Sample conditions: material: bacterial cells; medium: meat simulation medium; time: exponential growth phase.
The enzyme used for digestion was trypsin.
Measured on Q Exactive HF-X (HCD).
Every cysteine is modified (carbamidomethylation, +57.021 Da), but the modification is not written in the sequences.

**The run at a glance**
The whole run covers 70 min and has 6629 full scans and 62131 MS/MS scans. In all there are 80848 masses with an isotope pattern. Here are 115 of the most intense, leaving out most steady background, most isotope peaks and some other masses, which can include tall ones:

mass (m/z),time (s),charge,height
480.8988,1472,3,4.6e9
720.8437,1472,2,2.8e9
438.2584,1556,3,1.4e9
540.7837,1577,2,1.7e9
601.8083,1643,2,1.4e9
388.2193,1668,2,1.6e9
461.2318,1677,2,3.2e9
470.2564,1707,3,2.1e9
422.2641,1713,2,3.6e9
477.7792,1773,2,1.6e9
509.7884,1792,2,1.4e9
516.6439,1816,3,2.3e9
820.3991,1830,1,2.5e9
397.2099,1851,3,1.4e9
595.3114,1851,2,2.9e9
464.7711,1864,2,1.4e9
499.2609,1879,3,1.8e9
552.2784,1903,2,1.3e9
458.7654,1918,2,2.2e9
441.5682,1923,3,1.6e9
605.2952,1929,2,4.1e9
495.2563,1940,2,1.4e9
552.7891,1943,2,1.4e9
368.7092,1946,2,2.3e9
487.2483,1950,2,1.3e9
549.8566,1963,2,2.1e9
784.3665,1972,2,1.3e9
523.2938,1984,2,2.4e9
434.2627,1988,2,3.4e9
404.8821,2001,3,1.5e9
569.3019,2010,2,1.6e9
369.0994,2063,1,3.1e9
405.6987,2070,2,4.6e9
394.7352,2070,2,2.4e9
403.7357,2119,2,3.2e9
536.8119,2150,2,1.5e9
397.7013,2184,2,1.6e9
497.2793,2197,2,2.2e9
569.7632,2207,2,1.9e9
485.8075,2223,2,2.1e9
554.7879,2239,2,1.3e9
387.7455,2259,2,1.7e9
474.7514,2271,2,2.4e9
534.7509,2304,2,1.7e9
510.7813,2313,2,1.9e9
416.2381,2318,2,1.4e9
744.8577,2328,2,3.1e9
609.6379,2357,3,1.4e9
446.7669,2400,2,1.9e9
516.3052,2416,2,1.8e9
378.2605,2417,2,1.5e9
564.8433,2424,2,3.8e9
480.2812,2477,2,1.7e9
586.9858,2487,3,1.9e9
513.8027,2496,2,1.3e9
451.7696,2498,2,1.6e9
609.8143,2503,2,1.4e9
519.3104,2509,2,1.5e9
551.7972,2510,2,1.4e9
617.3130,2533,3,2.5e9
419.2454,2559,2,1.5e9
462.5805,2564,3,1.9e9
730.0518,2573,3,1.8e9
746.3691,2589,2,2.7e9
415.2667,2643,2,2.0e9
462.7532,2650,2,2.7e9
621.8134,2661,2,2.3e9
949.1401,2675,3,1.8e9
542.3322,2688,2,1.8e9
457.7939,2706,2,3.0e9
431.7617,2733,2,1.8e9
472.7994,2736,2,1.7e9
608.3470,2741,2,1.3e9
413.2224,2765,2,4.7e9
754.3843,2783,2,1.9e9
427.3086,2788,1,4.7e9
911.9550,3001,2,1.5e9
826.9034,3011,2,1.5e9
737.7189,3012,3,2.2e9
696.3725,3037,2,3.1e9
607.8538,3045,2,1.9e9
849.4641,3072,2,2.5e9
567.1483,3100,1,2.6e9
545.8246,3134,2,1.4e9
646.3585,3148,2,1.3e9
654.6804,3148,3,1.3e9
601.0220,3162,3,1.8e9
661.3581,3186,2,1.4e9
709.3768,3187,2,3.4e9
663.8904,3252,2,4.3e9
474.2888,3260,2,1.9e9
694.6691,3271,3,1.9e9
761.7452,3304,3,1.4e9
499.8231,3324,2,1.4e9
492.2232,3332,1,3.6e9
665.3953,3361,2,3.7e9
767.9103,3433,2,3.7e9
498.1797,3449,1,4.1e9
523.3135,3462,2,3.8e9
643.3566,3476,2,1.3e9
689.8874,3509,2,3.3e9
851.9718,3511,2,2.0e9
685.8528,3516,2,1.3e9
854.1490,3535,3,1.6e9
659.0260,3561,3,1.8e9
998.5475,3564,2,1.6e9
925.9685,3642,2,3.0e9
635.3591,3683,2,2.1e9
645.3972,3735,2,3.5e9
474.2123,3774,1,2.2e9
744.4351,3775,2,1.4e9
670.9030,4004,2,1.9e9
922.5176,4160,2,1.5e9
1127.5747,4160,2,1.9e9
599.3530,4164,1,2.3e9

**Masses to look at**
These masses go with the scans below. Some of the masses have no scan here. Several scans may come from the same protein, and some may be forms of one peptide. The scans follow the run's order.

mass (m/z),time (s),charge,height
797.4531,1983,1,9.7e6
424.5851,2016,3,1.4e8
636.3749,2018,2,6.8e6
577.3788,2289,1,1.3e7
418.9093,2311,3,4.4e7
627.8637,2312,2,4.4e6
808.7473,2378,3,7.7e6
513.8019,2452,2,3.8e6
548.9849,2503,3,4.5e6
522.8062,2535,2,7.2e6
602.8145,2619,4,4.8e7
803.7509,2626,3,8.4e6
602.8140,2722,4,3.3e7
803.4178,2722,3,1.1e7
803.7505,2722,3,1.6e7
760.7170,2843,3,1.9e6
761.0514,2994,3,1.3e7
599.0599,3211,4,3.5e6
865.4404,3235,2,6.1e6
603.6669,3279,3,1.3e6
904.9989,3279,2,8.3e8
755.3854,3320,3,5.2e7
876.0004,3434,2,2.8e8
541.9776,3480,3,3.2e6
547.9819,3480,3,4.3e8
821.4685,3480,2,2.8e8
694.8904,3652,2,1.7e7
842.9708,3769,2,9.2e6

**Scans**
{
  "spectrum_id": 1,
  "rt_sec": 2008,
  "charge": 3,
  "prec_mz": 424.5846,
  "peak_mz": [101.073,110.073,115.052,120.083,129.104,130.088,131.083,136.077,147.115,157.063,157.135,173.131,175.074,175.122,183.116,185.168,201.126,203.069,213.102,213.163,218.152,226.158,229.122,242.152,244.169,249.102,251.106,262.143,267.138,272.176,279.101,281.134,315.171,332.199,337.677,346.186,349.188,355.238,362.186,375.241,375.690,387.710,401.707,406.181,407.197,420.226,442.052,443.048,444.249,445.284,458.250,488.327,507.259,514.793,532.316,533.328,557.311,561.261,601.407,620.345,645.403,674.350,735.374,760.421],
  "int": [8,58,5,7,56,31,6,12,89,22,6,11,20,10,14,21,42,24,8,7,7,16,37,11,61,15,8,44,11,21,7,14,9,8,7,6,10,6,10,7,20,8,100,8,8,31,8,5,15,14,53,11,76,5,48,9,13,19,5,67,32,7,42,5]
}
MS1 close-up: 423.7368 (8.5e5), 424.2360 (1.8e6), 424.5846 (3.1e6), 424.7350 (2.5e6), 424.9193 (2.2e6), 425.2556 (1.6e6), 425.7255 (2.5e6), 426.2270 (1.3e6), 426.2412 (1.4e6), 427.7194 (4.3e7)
Best candidate: HNATHIQIIPK
Match confidence: 99%
Close rivals: nothing close
From: Pyruvate kinase (pyk, A0AAW9JYQ7)
Peak labels: Q immonium at 101.073; H immonium at 110.073; y1-H2O at 129.104; y1-NH3 at 130.088; y1 at 147.115; y2-H2O at 226.158; y2 at 244.169; b5(2+) at 281.134; b6(2+) at 337.677; internal IQI at 355.238; b7(2+) at 401.707; b8(2+) at 458.250; b9(2+) at 514.793; b5 at 561.261; b6 at 674.350
Probable second peptide in the scan: LDLSASSR [z=2] - y1 at 175.122; b2 at 229.122; y3 at 349.188; y4 at 420.226; y5 at 507.259; y6 at 620.345; y7 at 735.374

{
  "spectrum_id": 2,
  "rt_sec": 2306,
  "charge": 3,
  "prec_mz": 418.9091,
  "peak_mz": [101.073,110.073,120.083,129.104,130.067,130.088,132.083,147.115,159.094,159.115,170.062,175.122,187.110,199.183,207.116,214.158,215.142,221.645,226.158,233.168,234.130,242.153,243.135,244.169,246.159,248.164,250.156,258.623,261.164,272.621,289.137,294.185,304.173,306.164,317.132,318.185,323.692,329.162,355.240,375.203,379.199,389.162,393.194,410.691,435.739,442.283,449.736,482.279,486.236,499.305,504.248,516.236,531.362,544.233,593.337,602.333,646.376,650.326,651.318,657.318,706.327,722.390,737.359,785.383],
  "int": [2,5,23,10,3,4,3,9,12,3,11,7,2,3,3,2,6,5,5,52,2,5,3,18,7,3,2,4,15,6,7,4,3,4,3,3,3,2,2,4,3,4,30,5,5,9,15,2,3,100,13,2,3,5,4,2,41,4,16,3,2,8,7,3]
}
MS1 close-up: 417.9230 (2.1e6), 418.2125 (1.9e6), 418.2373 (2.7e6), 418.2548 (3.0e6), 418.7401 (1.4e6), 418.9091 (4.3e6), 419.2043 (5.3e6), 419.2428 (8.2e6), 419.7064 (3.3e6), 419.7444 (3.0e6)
Relative to scan 1, the neutral mass is about 17.03 Da lighter. The peaks in common include scan 1's y1 and y2. Moved by the same mass, divided by the ion's charge: scan 1's b5 to 544.233, b5(2+) to 272.621, b6 to 657.318, b6(2+) to 329.162, b7(2+) to 393.194.
Best candidate: HN(-nh3)ATHIQIIPK
Match confidence: 70%
Close rivals: nothing close
From: Pyruvate kinase (pyk, A0AAW9JYQ7), if the peptide is right
Peak labels: Q immonium at 101.073; H immonium at 110.073; y1-H2O at 129.104; y1-NH3 at 130.088; y1 at 147.115; y2-H2O at 226.158; y2 at 244.169; b5(2+) at 272.621; b6(2+) at 329.162; b4-H2O at 389.162; b7(2+) at 393.194; b8(2+) at 449.736; a5 at 516.236; b5 at 544.233; b6 at 657.318; b7 at 785.383

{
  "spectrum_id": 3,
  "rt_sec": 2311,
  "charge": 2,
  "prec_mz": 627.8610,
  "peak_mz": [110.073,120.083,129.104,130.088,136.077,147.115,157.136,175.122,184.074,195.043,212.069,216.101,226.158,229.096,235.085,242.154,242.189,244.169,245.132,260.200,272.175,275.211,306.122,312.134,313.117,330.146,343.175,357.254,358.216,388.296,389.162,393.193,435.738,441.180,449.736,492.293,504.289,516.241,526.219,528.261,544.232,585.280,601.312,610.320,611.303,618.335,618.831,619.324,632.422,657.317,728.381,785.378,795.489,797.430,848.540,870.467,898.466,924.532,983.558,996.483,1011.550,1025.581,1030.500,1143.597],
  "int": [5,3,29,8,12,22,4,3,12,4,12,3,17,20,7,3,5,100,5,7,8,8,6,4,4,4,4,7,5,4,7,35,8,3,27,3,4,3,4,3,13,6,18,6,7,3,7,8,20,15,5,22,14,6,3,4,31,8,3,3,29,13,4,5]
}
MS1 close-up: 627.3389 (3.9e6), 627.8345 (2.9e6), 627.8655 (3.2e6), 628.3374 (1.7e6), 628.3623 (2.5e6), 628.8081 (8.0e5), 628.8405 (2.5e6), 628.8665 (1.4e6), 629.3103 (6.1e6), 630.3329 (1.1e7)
Compared with scan 1, the neutral mass is about 17.02 Da lighter. Shared peaks include that scan's y1 and y2. Moved by the same mass, divided by the ion's charge: scan 1's b5 to 544.232, b6 to 657.317, b7(2+) to 393.193, b8(2+) to 449.736.
Best candidate: HN(-nh3)ATHIQIIPK
Match confidence: 70%
Close rivals: nothing close
From: Pyruvate kinase (pyk, A0AAW9JYQ7), if the peptide is right
Peak labels: H immonium at 110.073; y1-H2O at 129.104; y1-NH3 at 130.088; y1 at 147.115; y2-H2O at 226.158; b2 at 235.085; internal IQ at 242.154; y2 at 244.169; b3 at 306.122; y3 at 357.254; b4-H2O at 389.162; b7(2+) at 393.193; b8(2+) at 449.736; a5 at 516.241; b5-H2O at 526.219; b5 at 544.232; b6 at 657.317; b7 at 785.378; y7 at 848.540; a8 at 870.467; b8 at 898.466; a9 at 983.558; b9 at 1011.550

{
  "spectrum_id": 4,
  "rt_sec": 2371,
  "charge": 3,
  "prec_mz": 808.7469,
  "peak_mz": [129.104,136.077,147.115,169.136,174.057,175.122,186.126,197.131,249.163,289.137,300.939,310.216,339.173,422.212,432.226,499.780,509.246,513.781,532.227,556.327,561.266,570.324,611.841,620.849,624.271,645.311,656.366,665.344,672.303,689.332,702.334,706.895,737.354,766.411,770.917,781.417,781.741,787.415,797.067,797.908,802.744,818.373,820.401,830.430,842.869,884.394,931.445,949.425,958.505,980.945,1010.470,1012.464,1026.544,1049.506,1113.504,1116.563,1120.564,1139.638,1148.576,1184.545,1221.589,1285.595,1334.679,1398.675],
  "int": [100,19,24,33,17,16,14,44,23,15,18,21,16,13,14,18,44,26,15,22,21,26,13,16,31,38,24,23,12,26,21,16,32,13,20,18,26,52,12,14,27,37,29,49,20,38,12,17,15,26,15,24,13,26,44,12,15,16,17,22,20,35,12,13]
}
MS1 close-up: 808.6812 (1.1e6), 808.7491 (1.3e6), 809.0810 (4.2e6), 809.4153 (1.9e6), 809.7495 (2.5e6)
Best candidate: KCNELGKPVITATQM(ox)LDSM(ox)QK
Match confidence: 99%
Close rivals: nothing close
From: Pyruvate kinase (pyk, A0AAW9JYQ7)
Peak labels: y1-H2O at 129.104; y1 at 147.115; internal PV-CO at 169.136; internal GK at 186.126; internal PV at 197.131; b2 at 289.137; internal PVI at 310.216; y3 at 422.212; y4 at 509.246; b9(2+) at 513.781; b4 at 532.227; b10(2+) at 570.324; b11-H2O(2+) at 611.841; b11(2+) at 620.849; y5 at 624.271; b5 at 645.311; b12(2+) at 656.366; b6 at 702.334; b13(2+) at 706.895; y6 at 737.354; b14(2+) at 770.917; p-CH4SO(3+) at 787.415; y14(2+) at 797.908; p-H2O(3+) at 802.744; y7-CH4SO at 820.401; b7 at 830.430; y7 at 884.394; b17(2+) at 958.505; y8 at 1012.464; b9 at 1026.544; y9-CH4SO at 1049.506; y9 at 1113.504; y20-CH4SO(2+) at 1116.563; b10 at 1139.638; y20(2+) at 1148.576; y10 at 1184.545; y11-CH4SO at 1221.589; y11 at 1285.595; y12-CH4SO at 1334.679; y12 at 1398.675
Probable second peptide in the scan: IGETHEGASQM(ox)DWM(ox)EQEQER [z=3] - y1 at 175.122; y3 at 432.226; y4 at 561.266; y5 at 689.332; y6 at 818.373; b10 at 1010.470

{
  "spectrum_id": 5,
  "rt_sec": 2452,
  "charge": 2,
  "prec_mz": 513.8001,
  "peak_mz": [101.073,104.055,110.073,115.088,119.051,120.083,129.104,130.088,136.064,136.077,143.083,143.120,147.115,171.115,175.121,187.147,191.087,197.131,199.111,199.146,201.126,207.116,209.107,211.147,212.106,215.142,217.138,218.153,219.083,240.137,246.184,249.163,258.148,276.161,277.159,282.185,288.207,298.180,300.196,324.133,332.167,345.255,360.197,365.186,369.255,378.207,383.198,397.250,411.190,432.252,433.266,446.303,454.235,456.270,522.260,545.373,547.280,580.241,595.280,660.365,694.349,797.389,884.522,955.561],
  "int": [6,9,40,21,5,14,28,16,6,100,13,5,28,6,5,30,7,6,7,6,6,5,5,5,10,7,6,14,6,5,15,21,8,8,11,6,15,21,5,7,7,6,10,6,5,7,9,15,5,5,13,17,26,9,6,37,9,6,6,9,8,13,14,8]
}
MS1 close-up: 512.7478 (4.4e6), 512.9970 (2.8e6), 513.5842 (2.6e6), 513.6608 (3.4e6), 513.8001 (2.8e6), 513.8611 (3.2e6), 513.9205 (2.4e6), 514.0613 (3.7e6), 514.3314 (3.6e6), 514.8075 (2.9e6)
Best candidate: AAN(-nh3)EIVTVVK
Match confidence: 70%
Close rivals: nothing close
From: Pyruvate kinase (pyk, A0AAW9JYQ7), if the peptide is right
Peak labels: a2 at 115.088; y1-H2O at 129.104; y1-NH3 at 130.088; b2 at 143.083; y1 at 147.115; a3 at 212.106; y2 at 246.184; internal VTV-H2O at 282.185; internal VTV at 300.196; y3 at 345.255; internal AN(-nh3)EI at 411.190; y4 at 446.303; y5 at 545.373; y8 at 884.522; y9 at 955.561

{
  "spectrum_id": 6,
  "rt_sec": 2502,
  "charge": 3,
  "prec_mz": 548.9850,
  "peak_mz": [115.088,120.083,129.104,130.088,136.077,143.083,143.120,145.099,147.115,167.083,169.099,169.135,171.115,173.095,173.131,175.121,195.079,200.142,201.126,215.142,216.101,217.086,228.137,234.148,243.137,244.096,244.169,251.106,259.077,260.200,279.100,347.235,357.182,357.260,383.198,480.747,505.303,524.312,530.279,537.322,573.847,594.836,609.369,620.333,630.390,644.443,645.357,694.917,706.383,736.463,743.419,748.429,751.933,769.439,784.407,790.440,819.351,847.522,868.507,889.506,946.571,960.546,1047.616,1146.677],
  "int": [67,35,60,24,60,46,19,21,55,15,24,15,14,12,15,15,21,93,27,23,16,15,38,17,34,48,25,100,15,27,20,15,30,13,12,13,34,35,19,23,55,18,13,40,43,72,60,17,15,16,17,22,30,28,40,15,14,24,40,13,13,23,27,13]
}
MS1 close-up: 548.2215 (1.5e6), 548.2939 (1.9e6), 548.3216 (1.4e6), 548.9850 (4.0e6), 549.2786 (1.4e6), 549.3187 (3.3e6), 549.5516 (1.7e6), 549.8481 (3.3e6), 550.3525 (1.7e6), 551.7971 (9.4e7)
Best candidate: AANEIVTVVKN(deam)SGTLK
Match confidence: 99%
Close rivals: nothing close
From: Pyruvate kinase (pyk, A0AAW9JYQ7)
Peak labels: a2 at 115.088; y1-H2O at 129.104; y1-NH3 at 130.088; b2 at 143.083; y1 at 147.115; y4-NH3(2+) at 201.126; y2 at 260.200; internal NEI at 357.182; y5 at 505.303; y10(2+) at 524.312; y11(2+) at 573.847; y6 at 620.333; y12(2+) at 630.390; y13(2+) at 694.917; y14-NH3(2+) at 743.419; y7 at 748.429; y14(2+) at 751.933; y9 at 946.571; y10 at 1047.616; y11 at 1146.677

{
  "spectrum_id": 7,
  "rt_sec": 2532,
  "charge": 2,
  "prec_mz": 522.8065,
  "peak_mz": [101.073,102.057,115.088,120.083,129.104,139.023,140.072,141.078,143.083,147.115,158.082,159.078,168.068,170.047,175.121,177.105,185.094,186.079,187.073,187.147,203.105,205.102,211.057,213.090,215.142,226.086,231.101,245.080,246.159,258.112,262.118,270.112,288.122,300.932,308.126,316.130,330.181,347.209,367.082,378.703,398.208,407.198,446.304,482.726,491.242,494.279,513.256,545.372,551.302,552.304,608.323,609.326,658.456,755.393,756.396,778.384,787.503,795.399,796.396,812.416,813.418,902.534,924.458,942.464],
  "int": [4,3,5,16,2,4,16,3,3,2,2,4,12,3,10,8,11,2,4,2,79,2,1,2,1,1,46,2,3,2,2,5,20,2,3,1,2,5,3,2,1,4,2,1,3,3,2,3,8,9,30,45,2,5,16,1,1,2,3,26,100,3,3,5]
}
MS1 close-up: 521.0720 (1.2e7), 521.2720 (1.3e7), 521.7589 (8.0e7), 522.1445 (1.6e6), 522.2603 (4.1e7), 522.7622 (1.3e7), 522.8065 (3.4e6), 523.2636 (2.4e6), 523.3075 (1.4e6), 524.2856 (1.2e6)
Best candidate: AAN(deam)EIVTVVK
Match confidence: 75%
Close rivals: nothing close
From: Pyruvate kinase (pyk, A0AAW9JYQ7), if the peptide is right
Peak labels: E immonium at 102.057; a2 at 115.088; y1-H2O at 129.104; b2 at 143.083; y1 at 147.115; b3 at 258.112; y4 at 446.304; y5 at 545.372; y6 at 658.456; y7 at 787.503; y8 at 902.534

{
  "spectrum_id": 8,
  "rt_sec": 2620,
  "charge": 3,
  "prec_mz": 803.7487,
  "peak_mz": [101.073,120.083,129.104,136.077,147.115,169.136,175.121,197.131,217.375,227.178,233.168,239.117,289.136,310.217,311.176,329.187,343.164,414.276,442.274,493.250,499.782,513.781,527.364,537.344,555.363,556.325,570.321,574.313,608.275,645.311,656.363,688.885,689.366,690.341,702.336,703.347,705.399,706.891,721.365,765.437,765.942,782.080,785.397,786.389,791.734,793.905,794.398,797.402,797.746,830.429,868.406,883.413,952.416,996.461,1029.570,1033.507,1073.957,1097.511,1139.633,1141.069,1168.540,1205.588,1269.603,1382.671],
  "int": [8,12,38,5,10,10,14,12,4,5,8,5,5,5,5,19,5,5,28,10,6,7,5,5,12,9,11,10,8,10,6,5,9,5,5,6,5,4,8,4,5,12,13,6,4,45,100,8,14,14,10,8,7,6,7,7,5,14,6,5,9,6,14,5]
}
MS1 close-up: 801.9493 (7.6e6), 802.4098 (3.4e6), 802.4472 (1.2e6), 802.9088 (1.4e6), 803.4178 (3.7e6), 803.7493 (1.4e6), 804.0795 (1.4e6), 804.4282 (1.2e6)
Best candidate: KCNELGKPVITATQM(ox)LDSMQK via the M+1 peak
Match confidence: 99%
Close rivals: nothing close
From: Pyruvate kinase (pyk, A0AAW9JYQ7)
Peak labels: Q immonium at 101.073; y1-H2O at 129.104; y1 at 147.115; b2 at 289.136; internal PVI at 310.217; y4 at 493.250; b9(2+) at 513.781; b10(2+) at 570.321; y5 at 608.275; b5 at 645.311; b12(2+) at 656.363; b6 at 702.336; y6-H2O at 703.347; b13(2+) at 706.891; y6 at 721.365; p-CH4SO(3+) at 782.080; p-H2O(3+) at 797.402; p-NH3(3+) at 797.746; b7 at 830.429; y7 at 868.406; y8 at 996.461; y9-CH4SO at 1033.507; y9 at 1097.511; b10 at 1139.633; y10 at 1168.540; y11 at 1269.603; y12 at 1382.671

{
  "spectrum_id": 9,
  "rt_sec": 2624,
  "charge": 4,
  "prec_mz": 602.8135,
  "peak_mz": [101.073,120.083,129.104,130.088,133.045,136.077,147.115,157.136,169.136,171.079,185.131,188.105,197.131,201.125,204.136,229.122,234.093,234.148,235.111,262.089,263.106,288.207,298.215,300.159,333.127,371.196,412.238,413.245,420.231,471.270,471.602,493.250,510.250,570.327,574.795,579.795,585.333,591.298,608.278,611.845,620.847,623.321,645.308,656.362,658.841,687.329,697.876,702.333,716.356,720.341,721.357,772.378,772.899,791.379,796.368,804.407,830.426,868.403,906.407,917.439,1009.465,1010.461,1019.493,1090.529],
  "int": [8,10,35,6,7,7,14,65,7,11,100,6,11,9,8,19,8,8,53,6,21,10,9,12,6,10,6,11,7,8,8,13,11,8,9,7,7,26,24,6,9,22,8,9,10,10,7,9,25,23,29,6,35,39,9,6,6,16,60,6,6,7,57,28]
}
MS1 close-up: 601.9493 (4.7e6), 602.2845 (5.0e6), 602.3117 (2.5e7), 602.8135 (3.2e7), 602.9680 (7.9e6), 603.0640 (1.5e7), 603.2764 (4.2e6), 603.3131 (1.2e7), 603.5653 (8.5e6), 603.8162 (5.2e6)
Compared with scan 4, this peptide measures about 15.99 Da lighter. The peaks in common include scan 4's b5, b6, b7, b10(2+), b11(2+), b12(2+) and y1. Moved by the same mass: that scan's y4 to 493.250, y5 to 608.278, y6 to 721.357, y7 to 868.403.
Best candidate: KCNELGKPVITATQM(ox)LDSMQK
Match confidence: 99%
Close rivals: nothing close
From: Pyruvate kinase (pyk, A0AAW9JYQ7)
Peak labels: Q immonium at 101.073; y1-H2O at 129.104; y1-NH3 at 130.088; C(cam) immonium at 133.045; y1 at 147.115; b13(3+) at 471.602; y4 at 493.250; b10(2+) at 570.327; y5 at 608.278; b11-H2O(2+) at 611.845; b11(2+) at 620.847; b5 at 645.308; b12(2+) at 656.362; b13-H2O(2+) at 697.876; b6 at 702.333; y6 at 721.357; y7-CH4SO at 804.407; b7 at 830.426; y7 at 868.403
Probable second peptide in the scan: IALDAEGNWSK [z=2] - b2 at 185.131; y2 at 234.148; b3 at 298.215; b4 at 413.245; y3 at 420.231; y5 at 591.298; y6 at 720.341; y7 at 791.379; y8 at 906.407; y9 at 1019.493; y10 at 1090.529

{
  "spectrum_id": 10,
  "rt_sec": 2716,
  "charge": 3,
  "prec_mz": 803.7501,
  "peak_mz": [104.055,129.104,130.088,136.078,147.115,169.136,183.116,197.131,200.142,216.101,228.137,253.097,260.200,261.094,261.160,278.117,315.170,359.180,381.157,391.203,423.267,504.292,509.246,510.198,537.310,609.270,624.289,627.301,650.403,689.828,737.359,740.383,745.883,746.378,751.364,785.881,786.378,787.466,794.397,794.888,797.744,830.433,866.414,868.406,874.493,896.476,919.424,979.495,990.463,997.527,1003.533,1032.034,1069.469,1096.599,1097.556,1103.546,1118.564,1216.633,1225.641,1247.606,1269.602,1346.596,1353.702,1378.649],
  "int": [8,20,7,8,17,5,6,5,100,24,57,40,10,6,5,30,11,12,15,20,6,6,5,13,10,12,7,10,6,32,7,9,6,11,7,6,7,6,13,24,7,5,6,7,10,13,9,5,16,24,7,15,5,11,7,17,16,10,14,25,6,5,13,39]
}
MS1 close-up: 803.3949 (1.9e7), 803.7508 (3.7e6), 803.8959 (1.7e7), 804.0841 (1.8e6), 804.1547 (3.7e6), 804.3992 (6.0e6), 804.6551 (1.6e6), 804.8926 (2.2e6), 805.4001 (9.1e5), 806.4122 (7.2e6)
Best candidate: KCNELGKPVITATQMLDSM(ox)QK via the M+1 peak
Match confidence: 90%
Close rivals: nothing close
From: Pyruvate kinase (pyk, A0AAW9JYQ7)
Peak labels: M immonium at 104.055; y1-H2O at 129.104; y1-NH3 at 130.088; y1 at 147.115; y4 at 509.246; b5-H2O at 627.301; y6 at 737.359; p-NH3(3+) at 797.744; b7 at 830.433; y7 at 868.406; y18(2+) at 1003.533; y11 at 1269.602

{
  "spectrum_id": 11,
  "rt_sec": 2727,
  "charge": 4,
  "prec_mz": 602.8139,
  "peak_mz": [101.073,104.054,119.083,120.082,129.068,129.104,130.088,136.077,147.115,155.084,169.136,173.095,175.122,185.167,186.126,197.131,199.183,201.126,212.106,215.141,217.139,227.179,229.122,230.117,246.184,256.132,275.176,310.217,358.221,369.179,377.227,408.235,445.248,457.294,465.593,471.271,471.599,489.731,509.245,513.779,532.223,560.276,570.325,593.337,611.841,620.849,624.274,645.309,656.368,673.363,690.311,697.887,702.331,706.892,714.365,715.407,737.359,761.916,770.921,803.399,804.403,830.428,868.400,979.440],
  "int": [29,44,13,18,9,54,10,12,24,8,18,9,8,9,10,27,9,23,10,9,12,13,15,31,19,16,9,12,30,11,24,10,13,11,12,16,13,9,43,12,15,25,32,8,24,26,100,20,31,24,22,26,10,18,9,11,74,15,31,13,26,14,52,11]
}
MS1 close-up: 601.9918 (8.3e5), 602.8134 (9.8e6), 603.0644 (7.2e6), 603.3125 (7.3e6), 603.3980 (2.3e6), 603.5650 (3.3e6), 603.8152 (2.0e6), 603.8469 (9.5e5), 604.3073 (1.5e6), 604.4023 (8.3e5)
The same precursor as scan 9, but 2 min later. A modification may sit on another residue here, which would move the fragments between the two sites. Recurring here: that scan's b6, b7, b10(2+), b11(2+), b12(2+), b13(3+), y1 and y7.
Best candidate: KCNELGKPVITATQMLDSM(ox)QK
Match confidence: 99%
Close rivals: nothing close
From: Pyruvate kinase (pyk, A0AAW9JYQ7)
Peak labels: Q immonium at 101.073; M immonium at 104.054; y1-H2O at 129.104; y1-NH3 at 130.088; y1 at 147.115; internal TA-H2O at 155.084; internal PV-CO at 169.136; internal TA at 173.095; internal GK at 186.126; internal PV at 197.131; internal LD-CO at 201.126; internal TQ-H2O at 212.106; internal IT at 215.141; internal LD at 229.122; internal TQ at 230.117; y2 at 275.176; internal PVI at 310.217; y6(2+) at 369.179; y4-CH4SO at 445.248; b13(3+) at 471.599; y8-H2O(2+) at 489.731; y4 at 509.245; b9(2+) at 513.779; b4 at 532.223; y5-CH4SO at 560.276; b10(2+) at 570.325; b11-H2O(2+) at 611.841; b11(2+) at 620.849; y5 at 624.274; b5 at 645.309; b12(2+) at 656.368; y6-CH4SO at 673.363; b13-H2O(2+) at 697.887; b6 at 702.331; b13(2+) at 706.892; y6 at 737.359; b14-H2O(2+) at 761.916; b14(2+) at 770.921; y7-CH4SO at 804.403; b7 at 830.428; y7 at 868.400; y8-NH3 at 979.440

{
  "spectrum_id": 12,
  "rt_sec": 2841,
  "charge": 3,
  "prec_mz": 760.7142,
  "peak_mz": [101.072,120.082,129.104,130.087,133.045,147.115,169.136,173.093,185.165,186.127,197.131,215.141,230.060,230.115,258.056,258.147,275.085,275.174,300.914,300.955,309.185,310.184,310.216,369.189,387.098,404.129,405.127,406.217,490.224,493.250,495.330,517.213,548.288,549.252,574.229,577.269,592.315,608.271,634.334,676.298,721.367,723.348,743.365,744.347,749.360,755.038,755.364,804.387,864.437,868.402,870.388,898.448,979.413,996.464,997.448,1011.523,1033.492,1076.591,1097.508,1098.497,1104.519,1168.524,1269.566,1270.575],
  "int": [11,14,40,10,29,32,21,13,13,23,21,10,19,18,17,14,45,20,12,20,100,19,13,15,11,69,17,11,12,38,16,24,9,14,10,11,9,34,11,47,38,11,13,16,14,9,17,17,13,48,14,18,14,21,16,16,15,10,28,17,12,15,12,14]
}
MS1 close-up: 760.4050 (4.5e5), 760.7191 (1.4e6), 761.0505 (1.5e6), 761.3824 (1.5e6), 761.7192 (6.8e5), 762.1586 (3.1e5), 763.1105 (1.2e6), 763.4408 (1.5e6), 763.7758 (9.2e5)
Compared with scan 9, this peptide measures about 128.10 Da lighter. Shared peaks include that scan's y1, y4, y5, y6 and y7. Shifted by that mass, divided by the ion's charge: that scan's b5 to 517.213 (b4 here), b6 to 574.229 (b5 here), b12(2+) to 592.315 (b11(2+) here).
Best candidate: CNELGKPVITATQM(ox)LDSMQK
Match confidence: 99%
Close rivals: nothing close
From: Pyruvate kinase (pyk, A0AAW9JYQ7)
Peak labels: Q immonium at 101.072; y1-H2O at 129.104; y1-NH3 at 130.087; a1 at 133.045; y1 at 147.115; internal PV-CO at 169.136; internal TA at 173.093; internal GK at 186.127; internal PV at 197.131; internal IT at 215.141; internal TQ at 230.115; b2-NH3 at 258.056; y2-NH3 at 258.147; b2 at 275.085; y2 at 275.174; internal PVI at 310.216; b3-NH3 at 387.098; b3 at 404.129; y3 at 406.217; y8-NH3(2+) at 490.224; y4 at 493.250; b4 at 517.213; b10-NH3(2+) at 548.288; y9(2+) at 549.252; b5 at 574.229; b11(2+) at 592.315; y5 at 608.271; b12-NH3(2+) at 634.334; y6 at 721.367; p-NH3(3+) at 755.038; y7 at 868.402; b8 at 898.448; y8-NH3 at 979.413; y8 at 996.464; b9 at 1011.523; y9 at 1097.508; y10 at 1168.524; y11 at 1269.566; y11 M+1 at 1270.575

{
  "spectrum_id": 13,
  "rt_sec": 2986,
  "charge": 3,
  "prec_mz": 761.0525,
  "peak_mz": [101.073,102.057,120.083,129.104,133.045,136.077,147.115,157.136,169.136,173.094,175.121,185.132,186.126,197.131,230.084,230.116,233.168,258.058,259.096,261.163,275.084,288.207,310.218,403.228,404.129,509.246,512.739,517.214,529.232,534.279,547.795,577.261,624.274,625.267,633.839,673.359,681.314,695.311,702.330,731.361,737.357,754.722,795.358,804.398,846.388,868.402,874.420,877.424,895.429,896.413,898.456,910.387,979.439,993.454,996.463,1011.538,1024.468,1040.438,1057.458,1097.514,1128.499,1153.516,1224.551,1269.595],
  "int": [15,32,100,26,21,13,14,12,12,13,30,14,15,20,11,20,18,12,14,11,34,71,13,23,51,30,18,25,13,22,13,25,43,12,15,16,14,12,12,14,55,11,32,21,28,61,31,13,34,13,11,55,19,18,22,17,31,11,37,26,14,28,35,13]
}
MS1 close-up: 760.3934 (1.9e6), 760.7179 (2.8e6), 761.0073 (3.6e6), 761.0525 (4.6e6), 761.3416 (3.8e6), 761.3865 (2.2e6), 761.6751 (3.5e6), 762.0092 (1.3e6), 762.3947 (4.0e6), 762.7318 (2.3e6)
Best candidate: CNELGKPVITATQMLDSM(ox)QK via the M+1 peak
Match confidence: 99%
Close rivals: nothing close
From: Pyruvate kinase (pyk, A0AAW9JYQ7)
Peak labels: Q immonium at 101.073; E immonium at 102.057; y1-H2O at 129.104; a1 at 133.045; y1 at 147.115; b2-NH3 at 258.058; b2 at 275.084; internal PVI at 310.218; b3 at 404.129; y4 at 509.246; b4 at 517.214; b10-H2O(2+) at 547.795; y5 at 624.274; b12-H2O(2+) at 633.839; y6-CH4SO at 673.359; b6 at 702.330; y6 at 737.357; y7-CH4SO at 804.398; y7 at 868.402; b8 at 898.456; y8-NH3 at 979.439; y8 at 996.463; b9 at 1011.538; y9 at 1097.514; y11 at 1269.595

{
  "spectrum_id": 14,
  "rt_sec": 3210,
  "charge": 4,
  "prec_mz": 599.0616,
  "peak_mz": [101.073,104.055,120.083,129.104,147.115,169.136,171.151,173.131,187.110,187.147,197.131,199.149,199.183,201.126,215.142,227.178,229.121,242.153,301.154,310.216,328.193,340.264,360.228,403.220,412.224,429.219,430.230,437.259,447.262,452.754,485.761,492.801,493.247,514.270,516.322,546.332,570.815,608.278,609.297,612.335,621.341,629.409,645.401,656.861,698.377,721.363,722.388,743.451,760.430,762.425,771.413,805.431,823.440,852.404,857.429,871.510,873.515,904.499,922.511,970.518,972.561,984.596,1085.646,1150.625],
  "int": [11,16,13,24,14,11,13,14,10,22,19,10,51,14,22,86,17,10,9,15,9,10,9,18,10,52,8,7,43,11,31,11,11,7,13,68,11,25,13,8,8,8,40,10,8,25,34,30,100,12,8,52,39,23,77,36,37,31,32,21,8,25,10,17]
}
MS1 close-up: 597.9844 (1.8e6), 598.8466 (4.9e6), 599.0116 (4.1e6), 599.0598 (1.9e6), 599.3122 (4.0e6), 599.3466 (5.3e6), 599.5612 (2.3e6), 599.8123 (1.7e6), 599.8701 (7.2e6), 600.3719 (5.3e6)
Against scan 9, the neutral mass is about 15.01 Da lighter. The peaks in common include scan 9's y1, y4, y5 and y6.
Best candidate: KCN(deam)ELGKPVITATQMLDSMQK
Match confidence: 80%
Close rivals: nothing close
From: Pyruvate kinase (pyk, A0AAW9JYQ7), if the peptide is right
Peak labels: Q immonium at 101.073; M immonium at 104.055; y1-H2O at 129.104; y1 at 147.115; y4 at 493.247; b9(2+) at 514.270; b10(2+) at 570.815; y5 at 608.278; b11-H2O(2+) at 612.335; b11(2+) at 621.341; b12(2+) at 656.861; b13-H2O(2+) at 698.377; y6 at 721.363; b14(2+) at 771.413; y7 at 852.404

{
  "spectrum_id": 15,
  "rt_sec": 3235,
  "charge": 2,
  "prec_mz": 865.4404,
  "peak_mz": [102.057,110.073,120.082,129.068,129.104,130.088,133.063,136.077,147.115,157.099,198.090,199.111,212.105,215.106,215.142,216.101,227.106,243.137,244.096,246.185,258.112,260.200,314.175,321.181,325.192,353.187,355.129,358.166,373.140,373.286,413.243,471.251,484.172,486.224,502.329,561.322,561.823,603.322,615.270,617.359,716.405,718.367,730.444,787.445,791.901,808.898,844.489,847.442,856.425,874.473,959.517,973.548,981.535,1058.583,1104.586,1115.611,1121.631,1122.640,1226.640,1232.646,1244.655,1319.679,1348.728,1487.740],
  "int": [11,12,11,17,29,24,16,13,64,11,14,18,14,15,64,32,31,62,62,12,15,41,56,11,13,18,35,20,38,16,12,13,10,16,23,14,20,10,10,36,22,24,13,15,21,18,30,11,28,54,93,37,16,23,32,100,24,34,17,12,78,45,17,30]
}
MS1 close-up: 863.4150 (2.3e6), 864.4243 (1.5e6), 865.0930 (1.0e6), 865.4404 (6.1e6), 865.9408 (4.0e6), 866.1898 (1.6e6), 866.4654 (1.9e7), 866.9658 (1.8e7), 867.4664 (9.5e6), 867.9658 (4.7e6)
Best candidate: IEN(deam)QEGVDNIDEILK
Match confidence: 99%
Close rivals: nothing close
From: Pyruvate kinase (pyk, A0AAW9JYQ7)
Peak labels: E immonium at 102.057; y1-H2O at 129.104; y1-NH3 at 130.088; y1 at 147.115; internal GV at 157.099; internal VD at 215.106; a2 at 215.142; internal N(deam)Q-CO at 216.101; b2 at 243.137; internal N(deam)Q at 244.096; internal QE at 258.112; y2 at 260.200; internal EN(deam)Q-H2O at 355.129; b3 at 358.166; internal EN(deam)Q at 373.140; y3 at 373.286; internal IDEI at 471.251; b4 at 486.224; y4 at 502.329; b5 at 615.270; y5 at 617.359; y6 at 730.444; y14(2+) at 808.898; y7 at 844.489; y8 at 959.517; y9 at 1058.583; y10 at 1115.611; y11-H2O at 1226.640; y11 at 1244.655; y13 at 1487.740

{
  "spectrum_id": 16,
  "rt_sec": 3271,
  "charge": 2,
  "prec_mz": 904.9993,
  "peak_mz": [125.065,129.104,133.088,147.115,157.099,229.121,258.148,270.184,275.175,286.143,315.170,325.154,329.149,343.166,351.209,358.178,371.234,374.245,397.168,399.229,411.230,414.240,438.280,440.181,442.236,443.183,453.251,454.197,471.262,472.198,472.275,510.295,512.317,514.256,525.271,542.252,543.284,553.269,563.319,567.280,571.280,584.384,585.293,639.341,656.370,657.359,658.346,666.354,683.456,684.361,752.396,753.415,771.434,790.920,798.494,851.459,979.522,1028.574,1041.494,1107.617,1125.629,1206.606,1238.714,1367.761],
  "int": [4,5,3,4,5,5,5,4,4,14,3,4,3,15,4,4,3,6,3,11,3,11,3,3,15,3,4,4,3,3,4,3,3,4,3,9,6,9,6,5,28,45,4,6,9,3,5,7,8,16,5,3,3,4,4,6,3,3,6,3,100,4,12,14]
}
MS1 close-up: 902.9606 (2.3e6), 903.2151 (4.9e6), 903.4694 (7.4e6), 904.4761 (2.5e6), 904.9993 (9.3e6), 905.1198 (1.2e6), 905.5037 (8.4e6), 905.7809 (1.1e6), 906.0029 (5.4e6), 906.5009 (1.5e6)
Best candidate: GDLGVEIPTEDVPIVQK
Match confidence: 99%
Close rivals: nothing close
From: Pyruvate kinase (pyk, A0AAW9JYQ7)
Peak labels: y1-H2O at 129.104; y1 at 147.115; internal GV at 157.099; internal DL at 229.121; a3 at 258.148; internal LGV at 270.184; y2 at 275.175; b3 at 286.143; a4 at 315.170; b4-H2O at 325.154; b4 at 343.166; y3 at 374.245; internal LGVE at 399.229; a5 at 414.240; internal PIVQ at 438.280; b5 at 442.236; internal PTED at 443.183; internal PTEDV at 542.252; a6 at 543.284; b6-H2O at 553.269; y10(2+) at 563.319; b6 at 571.280; y5 at 584.384; a7 at 656.370; b7-H2O at 666.354; y6 at 683.456; b7 at 684.361; y9 at 1028.574; y10-H2O at 1107.617; y10 at 1125.629; y11 at 1238.714; y12 at 1367.761

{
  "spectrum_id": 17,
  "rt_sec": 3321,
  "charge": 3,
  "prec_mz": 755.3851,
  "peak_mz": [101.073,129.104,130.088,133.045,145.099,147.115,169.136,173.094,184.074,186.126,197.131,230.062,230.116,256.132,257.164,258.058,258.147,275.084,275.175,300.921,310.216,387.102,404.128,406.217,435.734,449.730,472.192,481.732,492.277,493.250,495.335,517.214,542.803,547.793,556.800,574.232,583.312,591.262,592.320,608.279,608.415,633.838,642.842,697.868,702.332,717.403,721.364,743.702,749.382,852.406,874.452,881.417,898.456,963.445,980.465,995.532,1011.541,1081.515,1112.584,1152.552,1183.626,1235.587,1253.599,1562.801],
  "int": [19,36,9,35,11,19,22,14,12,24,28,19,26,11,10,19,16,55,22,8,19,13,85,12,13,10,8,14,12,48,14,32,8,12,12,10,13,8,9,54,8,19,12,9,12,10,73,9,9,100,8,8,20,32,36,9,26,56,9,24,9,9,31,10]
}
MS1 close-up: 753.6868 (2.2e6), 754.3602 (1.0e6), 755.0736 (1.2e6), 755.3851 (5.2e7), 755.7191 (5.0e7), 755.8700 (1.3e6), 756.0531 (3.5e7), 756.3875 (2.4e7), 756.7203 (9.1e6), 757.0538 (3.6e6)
Against scan 12, the neutral mass is about 15.99 Da lighter. Shared peaks include scan 12's b9, b11(2+), y1, y2, y3, y4, y5 and y6. Shifted by that mass: that scan's y7 to 852.406, y8 to 980.465, y9 to 1081.515, y10 to 1152.552, y11 to 1253.599.
Best candidate: CNELGKPVITATQMLDSMQK
Match confidence: 99%
Close rivals: nothing close
From: Pyruvate kinase (pyk, A0AAW9JYQ7)
Peak labels: Q immonium at 101.073; y1-H2O at 129.104; y1-NH3 at 130.088; a1 at 133.045; internal TA-CO at 145.099; y1 at 147.115; internal PV-CO at 169.136; internal TA at 173.094; internal GK at 186.126; internal PV at 197.131; internal TQ at 230.116; y2-H2O at 257.164; b2-NH3 at 258.058; y2-NH3 at 258.147; b2 at 275.084; y2 at 275.175; internal PVI at 310.216; b3-NH3 at 387.102; b3 at 404.128; y3 at 406.217; b8(2+) at 449.730; y8-H2O(2+) at 481.732; y4 at 493.250; b4 at 517.214; b10-H2O(2+) at 547.793; b10(2+) at 556.800; b5 at 574.232; b11-H2O(2+) at 583.312; b11(2+) at 592.320; y5 at 608.279; b12-H2O(2+) at 633.838; b12(2+) at 642.842; b13-H2O(2+) at 697.868; b6 at 702.332; y6 at 721.364; p-H2O(3+) at 749.382; y7 at 852.406; b8 at 898.456; y8-NH3 at 963.445; y8 at 980.465; y18(2+) at 995.532; b9 at 1011.541; y9 at 1081.515; b10 at 1112.584; y10 at 1152.552; b11 at 1183.626; y11-H2O at 1235.587; y11 at 1253.599; y14 at 1562.801

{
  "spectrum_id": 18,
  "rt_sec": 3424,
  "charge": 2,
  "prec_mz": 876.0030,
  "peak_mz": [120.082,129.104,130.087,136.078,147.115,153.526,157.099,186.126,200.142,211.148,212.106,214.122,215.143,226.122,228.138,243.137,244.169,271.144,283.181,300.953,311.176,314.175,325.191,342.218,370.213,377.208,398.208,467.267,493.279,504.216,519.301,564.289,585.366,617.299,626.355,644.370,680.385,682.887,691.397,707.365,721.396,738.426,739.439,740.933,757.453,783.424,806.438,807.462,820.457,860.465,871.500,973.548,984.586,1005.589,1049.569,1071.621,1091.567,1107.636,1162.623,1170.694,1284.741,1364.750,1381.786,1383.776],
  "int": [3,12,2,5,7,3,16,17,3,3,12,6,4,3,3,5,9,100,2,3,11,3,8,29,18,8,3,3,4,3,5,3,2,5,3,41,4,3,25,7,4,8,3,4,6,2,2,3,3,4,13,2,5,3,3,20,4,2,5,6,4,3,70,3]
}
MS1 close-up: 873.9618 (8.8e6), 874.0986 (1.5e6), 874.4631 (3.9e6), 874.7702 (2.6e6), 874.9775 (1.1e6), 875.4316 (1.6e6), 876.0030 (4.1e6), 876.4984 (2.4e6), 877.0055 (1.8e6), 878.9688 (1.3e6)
Best candidate: GVNVPNVSINLPGITEK
Match confidence: 99%
Close rivals: nothing close
From: Pyruvate kinase (pyk, A0AAW9JYQ7)
Peak labels: a2 at 129.104; y1-NH3 at 130.087; y1 at 147.115; b2 at 157.099; internal VN-CO at 186.126; internal IN-CO at 200.142; internal LP at 211.148; internal PN at 212.106; internal VN at 214.122; internal IT at 215.143; internal IN at 228.138; b3 at 271.144; internal NVP at 311.176; internal NLP at 325.191; a4 at 342.218; b4 at 370.213; y3 at 377.208; internal PNVS at 398.208; b5 at 467.267; b6-NH3 at 564.289; y6-H2O at 626.355; y6 at 644.370; b7 at 680.385; y13-NH3(2+) at 682.887; y13(2+) at 691.397; y7-H2O at 739.439; y14(2+) at 740.933; y7 at 757.453; y8 at 871.500; y9 at 984.586; y10 at 1071.621; b11 at 1107.636; y11 at 1170.694; y12 at 1284.741; y13-NH3 at 1364.750; y13 at 1381.786

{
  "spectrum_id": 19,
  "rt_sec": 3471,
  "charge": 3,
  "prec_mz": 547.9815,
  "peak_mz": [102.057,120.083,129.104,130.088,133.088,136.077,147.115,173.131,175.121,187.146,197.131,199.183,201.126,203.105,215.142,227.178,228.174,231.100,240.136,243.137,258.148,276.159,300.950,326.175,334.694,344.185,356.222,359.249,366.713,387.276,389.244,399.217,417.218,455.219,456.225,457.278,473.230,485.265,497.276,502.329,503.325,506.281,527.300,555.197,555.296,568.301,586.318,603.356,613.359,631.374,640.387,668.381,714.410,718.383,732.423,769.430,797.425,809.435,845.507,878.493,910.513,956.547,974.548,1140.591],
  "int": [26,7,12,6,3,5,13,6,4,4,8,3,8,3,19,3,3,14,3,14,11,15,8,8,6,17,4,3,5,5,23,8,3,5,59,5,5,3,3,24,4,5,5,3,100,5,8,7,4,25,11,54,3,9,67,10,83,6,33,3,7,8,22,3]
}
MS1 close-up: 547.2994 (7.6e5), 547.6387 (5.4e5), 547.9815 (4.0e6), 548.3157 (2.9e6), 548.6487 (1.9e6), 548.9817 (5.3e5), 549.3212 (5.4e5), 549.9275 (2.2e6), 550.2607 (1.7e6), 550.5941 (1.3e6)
Best candidate: RPSDVLEITEILEK
Match confidence: 99%
Close rivals: nothing close
From: Pyruvate kinase (pyk, A0AAW9JYQ7)
Peak labels: E immonium at 102.057; y1-H2O at 129.104; y1-NH3 at 130.088; y1 at 147.115; internal IT-CO at 187.146; internal IT-H2O at 197.131; internal IL-CO at 199.183; internal TE-CO at 203.105; internal IT at 215.142; internal IL at 227.178; internal TE at 231.100; internal LE at 243.137; y2-H2O at 258.148; y2 at 276.159; internal EIT-H2O at 326.175; b6(2+) at 334.694; internal EIT at 344.185; internal LEI at 356.222; y6(2+) at 366.713; y3 at 389.244; b7(2+) at 399.217; b4 at 456.225; internal EITE at 473.230; internal EILE at 485.265; b9-H2O(2+) at 497.276; y4 at 502.329; b9(2+) at 506.281; a5 at 527.300; b5 at 555.296; y5-H2O at 613.359; y5 at 631.374; a6 at 640.387; b6 at 668.381; y6-H2O at 714.410; y6 at 732.423; a7 at 769.430; b7 at 797.425; y7 at 845.507; b8 at 910.513; y8-H2O at 956.547; y8 at 974.548

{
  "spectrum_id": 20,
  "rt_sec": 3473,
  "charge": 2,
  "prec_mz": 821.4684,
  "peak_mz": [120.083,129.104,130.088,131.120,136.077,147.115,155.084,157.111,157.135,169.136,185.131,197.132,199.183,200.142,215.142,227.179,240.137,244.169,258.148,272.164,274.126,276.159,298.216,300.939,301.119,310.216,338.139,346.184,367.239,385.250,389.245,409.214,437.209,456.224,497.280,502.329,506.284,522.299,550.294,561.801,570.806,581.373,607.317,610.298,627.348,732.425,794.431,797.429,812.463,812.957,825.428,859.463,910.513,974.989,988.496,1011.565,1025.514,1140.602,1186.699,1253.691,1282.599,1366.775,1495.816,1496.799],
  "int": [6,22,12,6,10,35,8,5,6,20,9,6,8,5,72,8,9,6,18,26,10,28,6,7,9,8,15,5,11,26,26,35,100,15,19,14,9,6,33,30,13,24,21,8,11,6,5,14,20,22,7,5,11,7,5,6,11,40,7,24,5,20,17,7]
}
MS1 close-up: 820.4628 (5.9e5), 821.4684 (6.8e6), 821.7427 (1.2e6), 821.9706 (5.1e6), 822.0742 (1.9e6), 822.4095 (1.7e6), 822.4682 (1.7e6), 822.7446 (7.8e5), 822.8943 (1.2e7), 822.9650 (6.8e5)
Same neutral mass as scan 19, in a different charge state and at about the same time. Shared peaks include that scan's b7, b8, b9(2+), y1, y2, y3, y4 and y6.
Best candidate: RPSDVLEITEILEK
Match confidence: 99%
Close rivals: nothing close
From: Pyruvate kinase (pyk, A0AAW9JYQ7)
Peak labels: y1-H2O at 129.104; y1-NH3 at 130.088; y1 at 147.115; internal IT-H2O at 197.132; internal IL-CO at 199.183; internal IT at 215.142; internal IL at 227.179; y2-H2O at 258.148; y2 at 276.159; y3 at 389.245; b4 at 456.224; b9-H2O(2+) at 497.280; y4 at 502.329; b9(2+) at 506.284; b10-H2O(2+) at 561.801; b10(2+) at 570.806; b11(2+) at 627.348; y6 at 732.425; b7 at 797.429; p-H2O(2+) at 812.463; p-NH3(2+) at 812.957; b8 at 910.513; b9 at 1011.565; b10 at 1140.602; y10 at 1186.699; b11 at 1253.691; b12 at 1366.775; b13 at 1495.816

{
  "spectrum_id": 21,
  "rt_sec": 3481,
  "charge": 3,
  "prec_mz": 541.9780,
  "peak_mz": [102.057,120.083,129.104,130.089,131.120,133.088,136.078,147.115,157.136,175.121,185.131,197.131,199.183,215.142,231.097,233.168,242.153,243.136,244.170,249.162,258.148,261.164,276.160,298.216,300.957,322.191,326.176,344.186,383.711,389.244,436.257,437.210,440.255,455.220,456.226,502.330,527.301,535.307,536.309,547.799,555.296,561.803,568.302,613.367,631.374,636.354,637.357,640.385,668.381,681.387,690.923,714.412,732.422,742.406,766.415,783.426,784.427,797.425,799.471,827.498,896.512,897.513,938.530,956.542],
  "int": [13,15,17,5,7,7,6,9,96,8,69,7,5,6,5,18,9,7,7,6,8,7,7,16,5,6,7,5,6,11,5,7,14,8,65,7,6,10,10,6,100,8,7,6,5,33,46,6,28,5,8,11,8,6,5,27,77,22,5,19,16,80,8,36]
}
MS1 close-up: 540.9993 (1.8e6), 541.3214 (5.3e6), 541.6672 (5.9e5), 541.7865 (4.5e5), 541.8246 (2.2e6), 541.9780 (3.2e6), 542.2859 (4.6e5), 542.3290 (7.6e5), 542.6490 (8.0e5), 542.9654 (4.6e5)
Compared with scan 20, this peptide measures about 18.01 Da lighter. Recurring here: scan 20's b4, b7, y1, y2, y3 and y4. Moved by the same mass, divided by the ion's charge: that scan's b10(2+) to 561.803, y6 to 714.412.
Best candidate: RPSDVLEIT(-h2o)EILEK
Match confidence: 75%
Close rivals: nothing close
From: Pyruvate kinase (pyk, A0AAW9JYQ7), if the peptide is right
Peak labels: E immonium at 102.057; y1-H2O at 129.104; y1-NH3 at 130.089; y1 at 147.115; y2-H2O at 258.148; y2 at 276.160; internal EIT(-h2o) at 326.176; y3 at 389.244; internal EIT(-h2o)E at 455.220; b4 at 456.226; y4 at 502.330; a5 at 527.301; b5 at 555.296; b10(2+) at 561.803; y5-H2O at 613.367; y5 at 631.374; a6 at 640.385; b6 at 668.381; y6 at 714.412; b7 at 797.425; y7 at 827.498; y8-H2O at 938.530; y8 at 956.542

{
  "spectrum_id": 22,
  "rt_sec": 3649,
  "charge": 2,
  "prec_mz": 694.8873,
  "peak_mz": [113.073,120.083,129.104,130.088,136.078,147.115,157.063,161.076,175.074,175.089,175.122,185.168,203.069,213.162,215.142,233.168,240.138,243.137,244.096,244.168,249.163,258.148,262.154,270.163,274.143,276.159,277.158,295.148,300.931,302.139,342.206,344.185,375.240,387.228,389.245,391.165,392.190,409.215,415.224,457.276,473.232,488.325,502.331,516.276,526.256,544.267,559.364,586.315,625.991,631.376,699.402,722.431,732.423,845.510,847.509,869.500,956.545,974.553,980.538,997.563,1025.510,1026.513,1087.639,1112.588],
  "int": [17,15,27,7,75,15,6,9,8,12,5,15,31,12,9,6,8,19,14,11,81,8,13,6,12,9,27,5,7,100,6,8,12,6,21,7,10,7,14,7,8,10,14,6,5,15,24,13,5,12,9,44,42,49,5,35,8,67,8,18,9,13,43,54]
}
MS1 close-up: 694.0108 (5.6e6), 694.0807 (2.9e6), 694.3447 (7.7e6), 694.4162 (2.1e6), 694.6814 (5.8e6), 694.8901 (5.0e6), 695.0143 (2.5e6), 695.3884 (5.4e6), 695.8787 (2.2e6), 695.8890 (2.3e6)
Compared with scan 20, the neutral mass is about 253.16 Da lighter. Recurring here: scan 20's y1, y2, y3, y4 and y6. Moved by the same mass: that scan's b7 to 544.267 (b5 here).
Best candidate: SDVLEITEILEK
Match confidence: 99%
Close rivals: nothing close
From: Pyruvate kinase (pyk, A0AAW9JYQ7)
Peak labels: y1-H2O at 129.104; y1-NH3 at 130.088; y1 at 147.115; a2 at 175.074; b2 at 203.069; y2-H2O at 258.148; a3 at 274.143; y2 at 276.159; b3 at 302.139; internal VLE at 342.206; internal EIT at 344.185; a4 at 387.228; y3 at 389.245; b4 at 415.224; internal EITE at 473.232; y4 at 502.331; a5 at 516.276; b5-H2O at 526.256; b5 at 544.267; y5 at 631.376; y6 at 732.423; y7 at 845.510; y8-H2O at 956.545; y8 at 974.553; y9 at 1087.639

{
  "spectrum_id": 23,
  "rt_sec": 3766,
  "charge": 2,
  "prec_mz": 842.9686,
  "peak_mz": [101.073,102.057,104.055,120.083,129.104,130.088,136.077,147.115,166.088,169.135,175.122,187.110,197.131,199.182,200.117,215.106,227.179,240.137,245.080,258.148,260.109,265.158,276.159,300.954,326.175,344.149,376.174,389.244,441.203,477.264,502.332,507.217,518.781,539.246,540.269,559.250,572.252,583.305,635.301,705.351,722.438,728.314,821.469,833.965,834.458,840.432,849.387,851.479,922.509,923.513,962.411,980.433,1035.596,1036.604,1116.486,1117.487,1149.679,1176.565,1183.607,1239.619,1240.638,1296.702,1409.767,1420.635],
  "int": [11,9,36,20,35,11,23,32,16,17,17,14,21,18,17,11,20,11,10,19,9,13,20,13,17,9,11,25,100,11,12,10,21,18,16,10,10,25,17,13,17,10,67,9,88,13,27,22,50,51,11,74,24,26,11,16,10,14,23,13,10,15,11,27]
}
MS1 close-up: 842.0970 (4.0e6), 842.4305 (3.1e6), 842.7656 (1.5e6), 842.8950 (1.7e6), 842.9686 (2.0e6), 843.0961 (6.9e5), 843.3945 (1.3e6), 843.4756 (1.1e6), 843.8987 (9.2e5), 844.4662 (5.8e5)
Relative to scan 19, the neutral mass is about 43.00 Da heavier. Recurring here: scan 19's y1, y2, y3 and y4. Shifted by that mass: that scan's b7 to 840.432.
Best candidate: (carb)-RPSDVLEITEILEK
Match confidence: 70%
Close rivals: nothing close
From: Pyruvate kinase (pyk, A0AAW9JYQ7), if the peptide is right
Peak labels: E immonium at 102.057; y1-H2O at 129.104; y1-NH3 at 130.088; y1 at 147.115; b1 at 200.117; y2-H2O at 258.148; y2 at 276.159; y3 at 389.244; b8(2+) at 477.264; y4 at 502.332; b9-H2O(2+) at 518.781; b10-H2O(2+) at 583.305; p-H2O(2+) at 833.965; p-NH3(2+) at 834.458; b7 at 840.432; b10 at 1183.607; b11 at 1296.702; b12 at 1409.767

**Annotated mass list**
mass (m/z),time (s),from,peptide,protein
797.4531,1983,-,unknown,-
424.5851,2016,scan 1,HNATHIQIIPK,pyk
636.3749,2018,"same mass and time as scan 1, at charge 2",HNATHIQIIPK,pyk
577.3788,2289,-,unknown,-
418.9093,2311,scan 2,HN(-nh3)ATHIQIIPK (uncertain),"pyk, if the peptide is right"
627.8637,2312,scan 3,HN(-nh3)ATHIQIIPK (uncertain),"pyk, if the peptide is right"
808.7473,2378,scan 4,KCNELGKPVITATQM(ox)LDSM(ox)QK,pyk
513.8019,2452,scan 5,AAN(-nh3)EIVTVVK (uncertain),"pyk, if the peptide is right"
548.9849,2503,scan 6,AANEIVTVVKN(deam)SGTLK,pyk
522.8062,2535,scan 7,AAN(deam)EIVTVVK (uncertain),"pyk, if the peptide is right"
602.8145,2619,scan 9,KCNELGKPVITATQM(ox)LDSMQK,pyk
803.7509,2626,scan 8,KCNELGKPVITATQM(ox)LDSMQK via the M+1 peak,pyk
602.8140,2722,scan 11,KCNELGKPVITATQMLDSM(ox)QK,pyk
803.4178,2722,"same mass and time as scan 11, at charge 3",KCNELGKPVITATQMLDSM(ox)QK,pyk
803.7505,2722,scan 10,KCNELGKPVITATQMLDSM(ox)QK via the M+1 peak,pyk
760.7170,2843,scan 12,CNELGKPVITATQM(ox)LDSMQK,pyk
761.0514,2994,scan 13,CNELGKPVITATQMLDSM(ox)QK via the M+1 peak,pyk
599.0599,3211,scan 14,KCN(deam)ELGKPVITATQMLDSMQK (uncertain),"pyk, if the peptide is right"
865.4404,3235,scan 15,IEN(deam)QEGVDNIDEILK,pyk
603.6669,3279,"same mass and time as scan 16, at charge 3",GDLGVEIPTEDVPIVQK,pyk
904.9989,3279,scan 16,GDLGVEIPTEDVPIVQK,pyk
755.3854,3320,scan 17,CNELGKPVITATQMLDSMQK,pyk
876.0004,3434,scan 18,GVNVPNVSINLPGITEK,pyk
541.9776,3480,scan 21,RPSDVLEIT(-h2o)EILEK (uncertain),"pyk, if the peptide is right"
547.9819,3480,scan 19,RPSDVLEITEILEK,pyk
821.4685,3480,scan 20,RPSDVLEITEILEK,pyk
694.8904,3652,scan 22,SDVLEITEILEK,pyk
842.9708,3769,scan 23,(carb)-RPSDVLEITEILEK (uncertain),"pyk, if the peptide is right"

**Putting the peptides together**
- Scans 1, 4, 6, 8, 9, 10, 11, 12, 13, 15, 16, 17, 18, 19, 20 and 22: 9 peptides of Pyruvate kinase (pyk, A0AAW9JYQ7). These scans cover residues 138-153, 157-173, 196-235, 245-261 and 266-286 of its 585 residues. Scans 2, 3, 5, 7, 14, 21 and 23 may belong here too.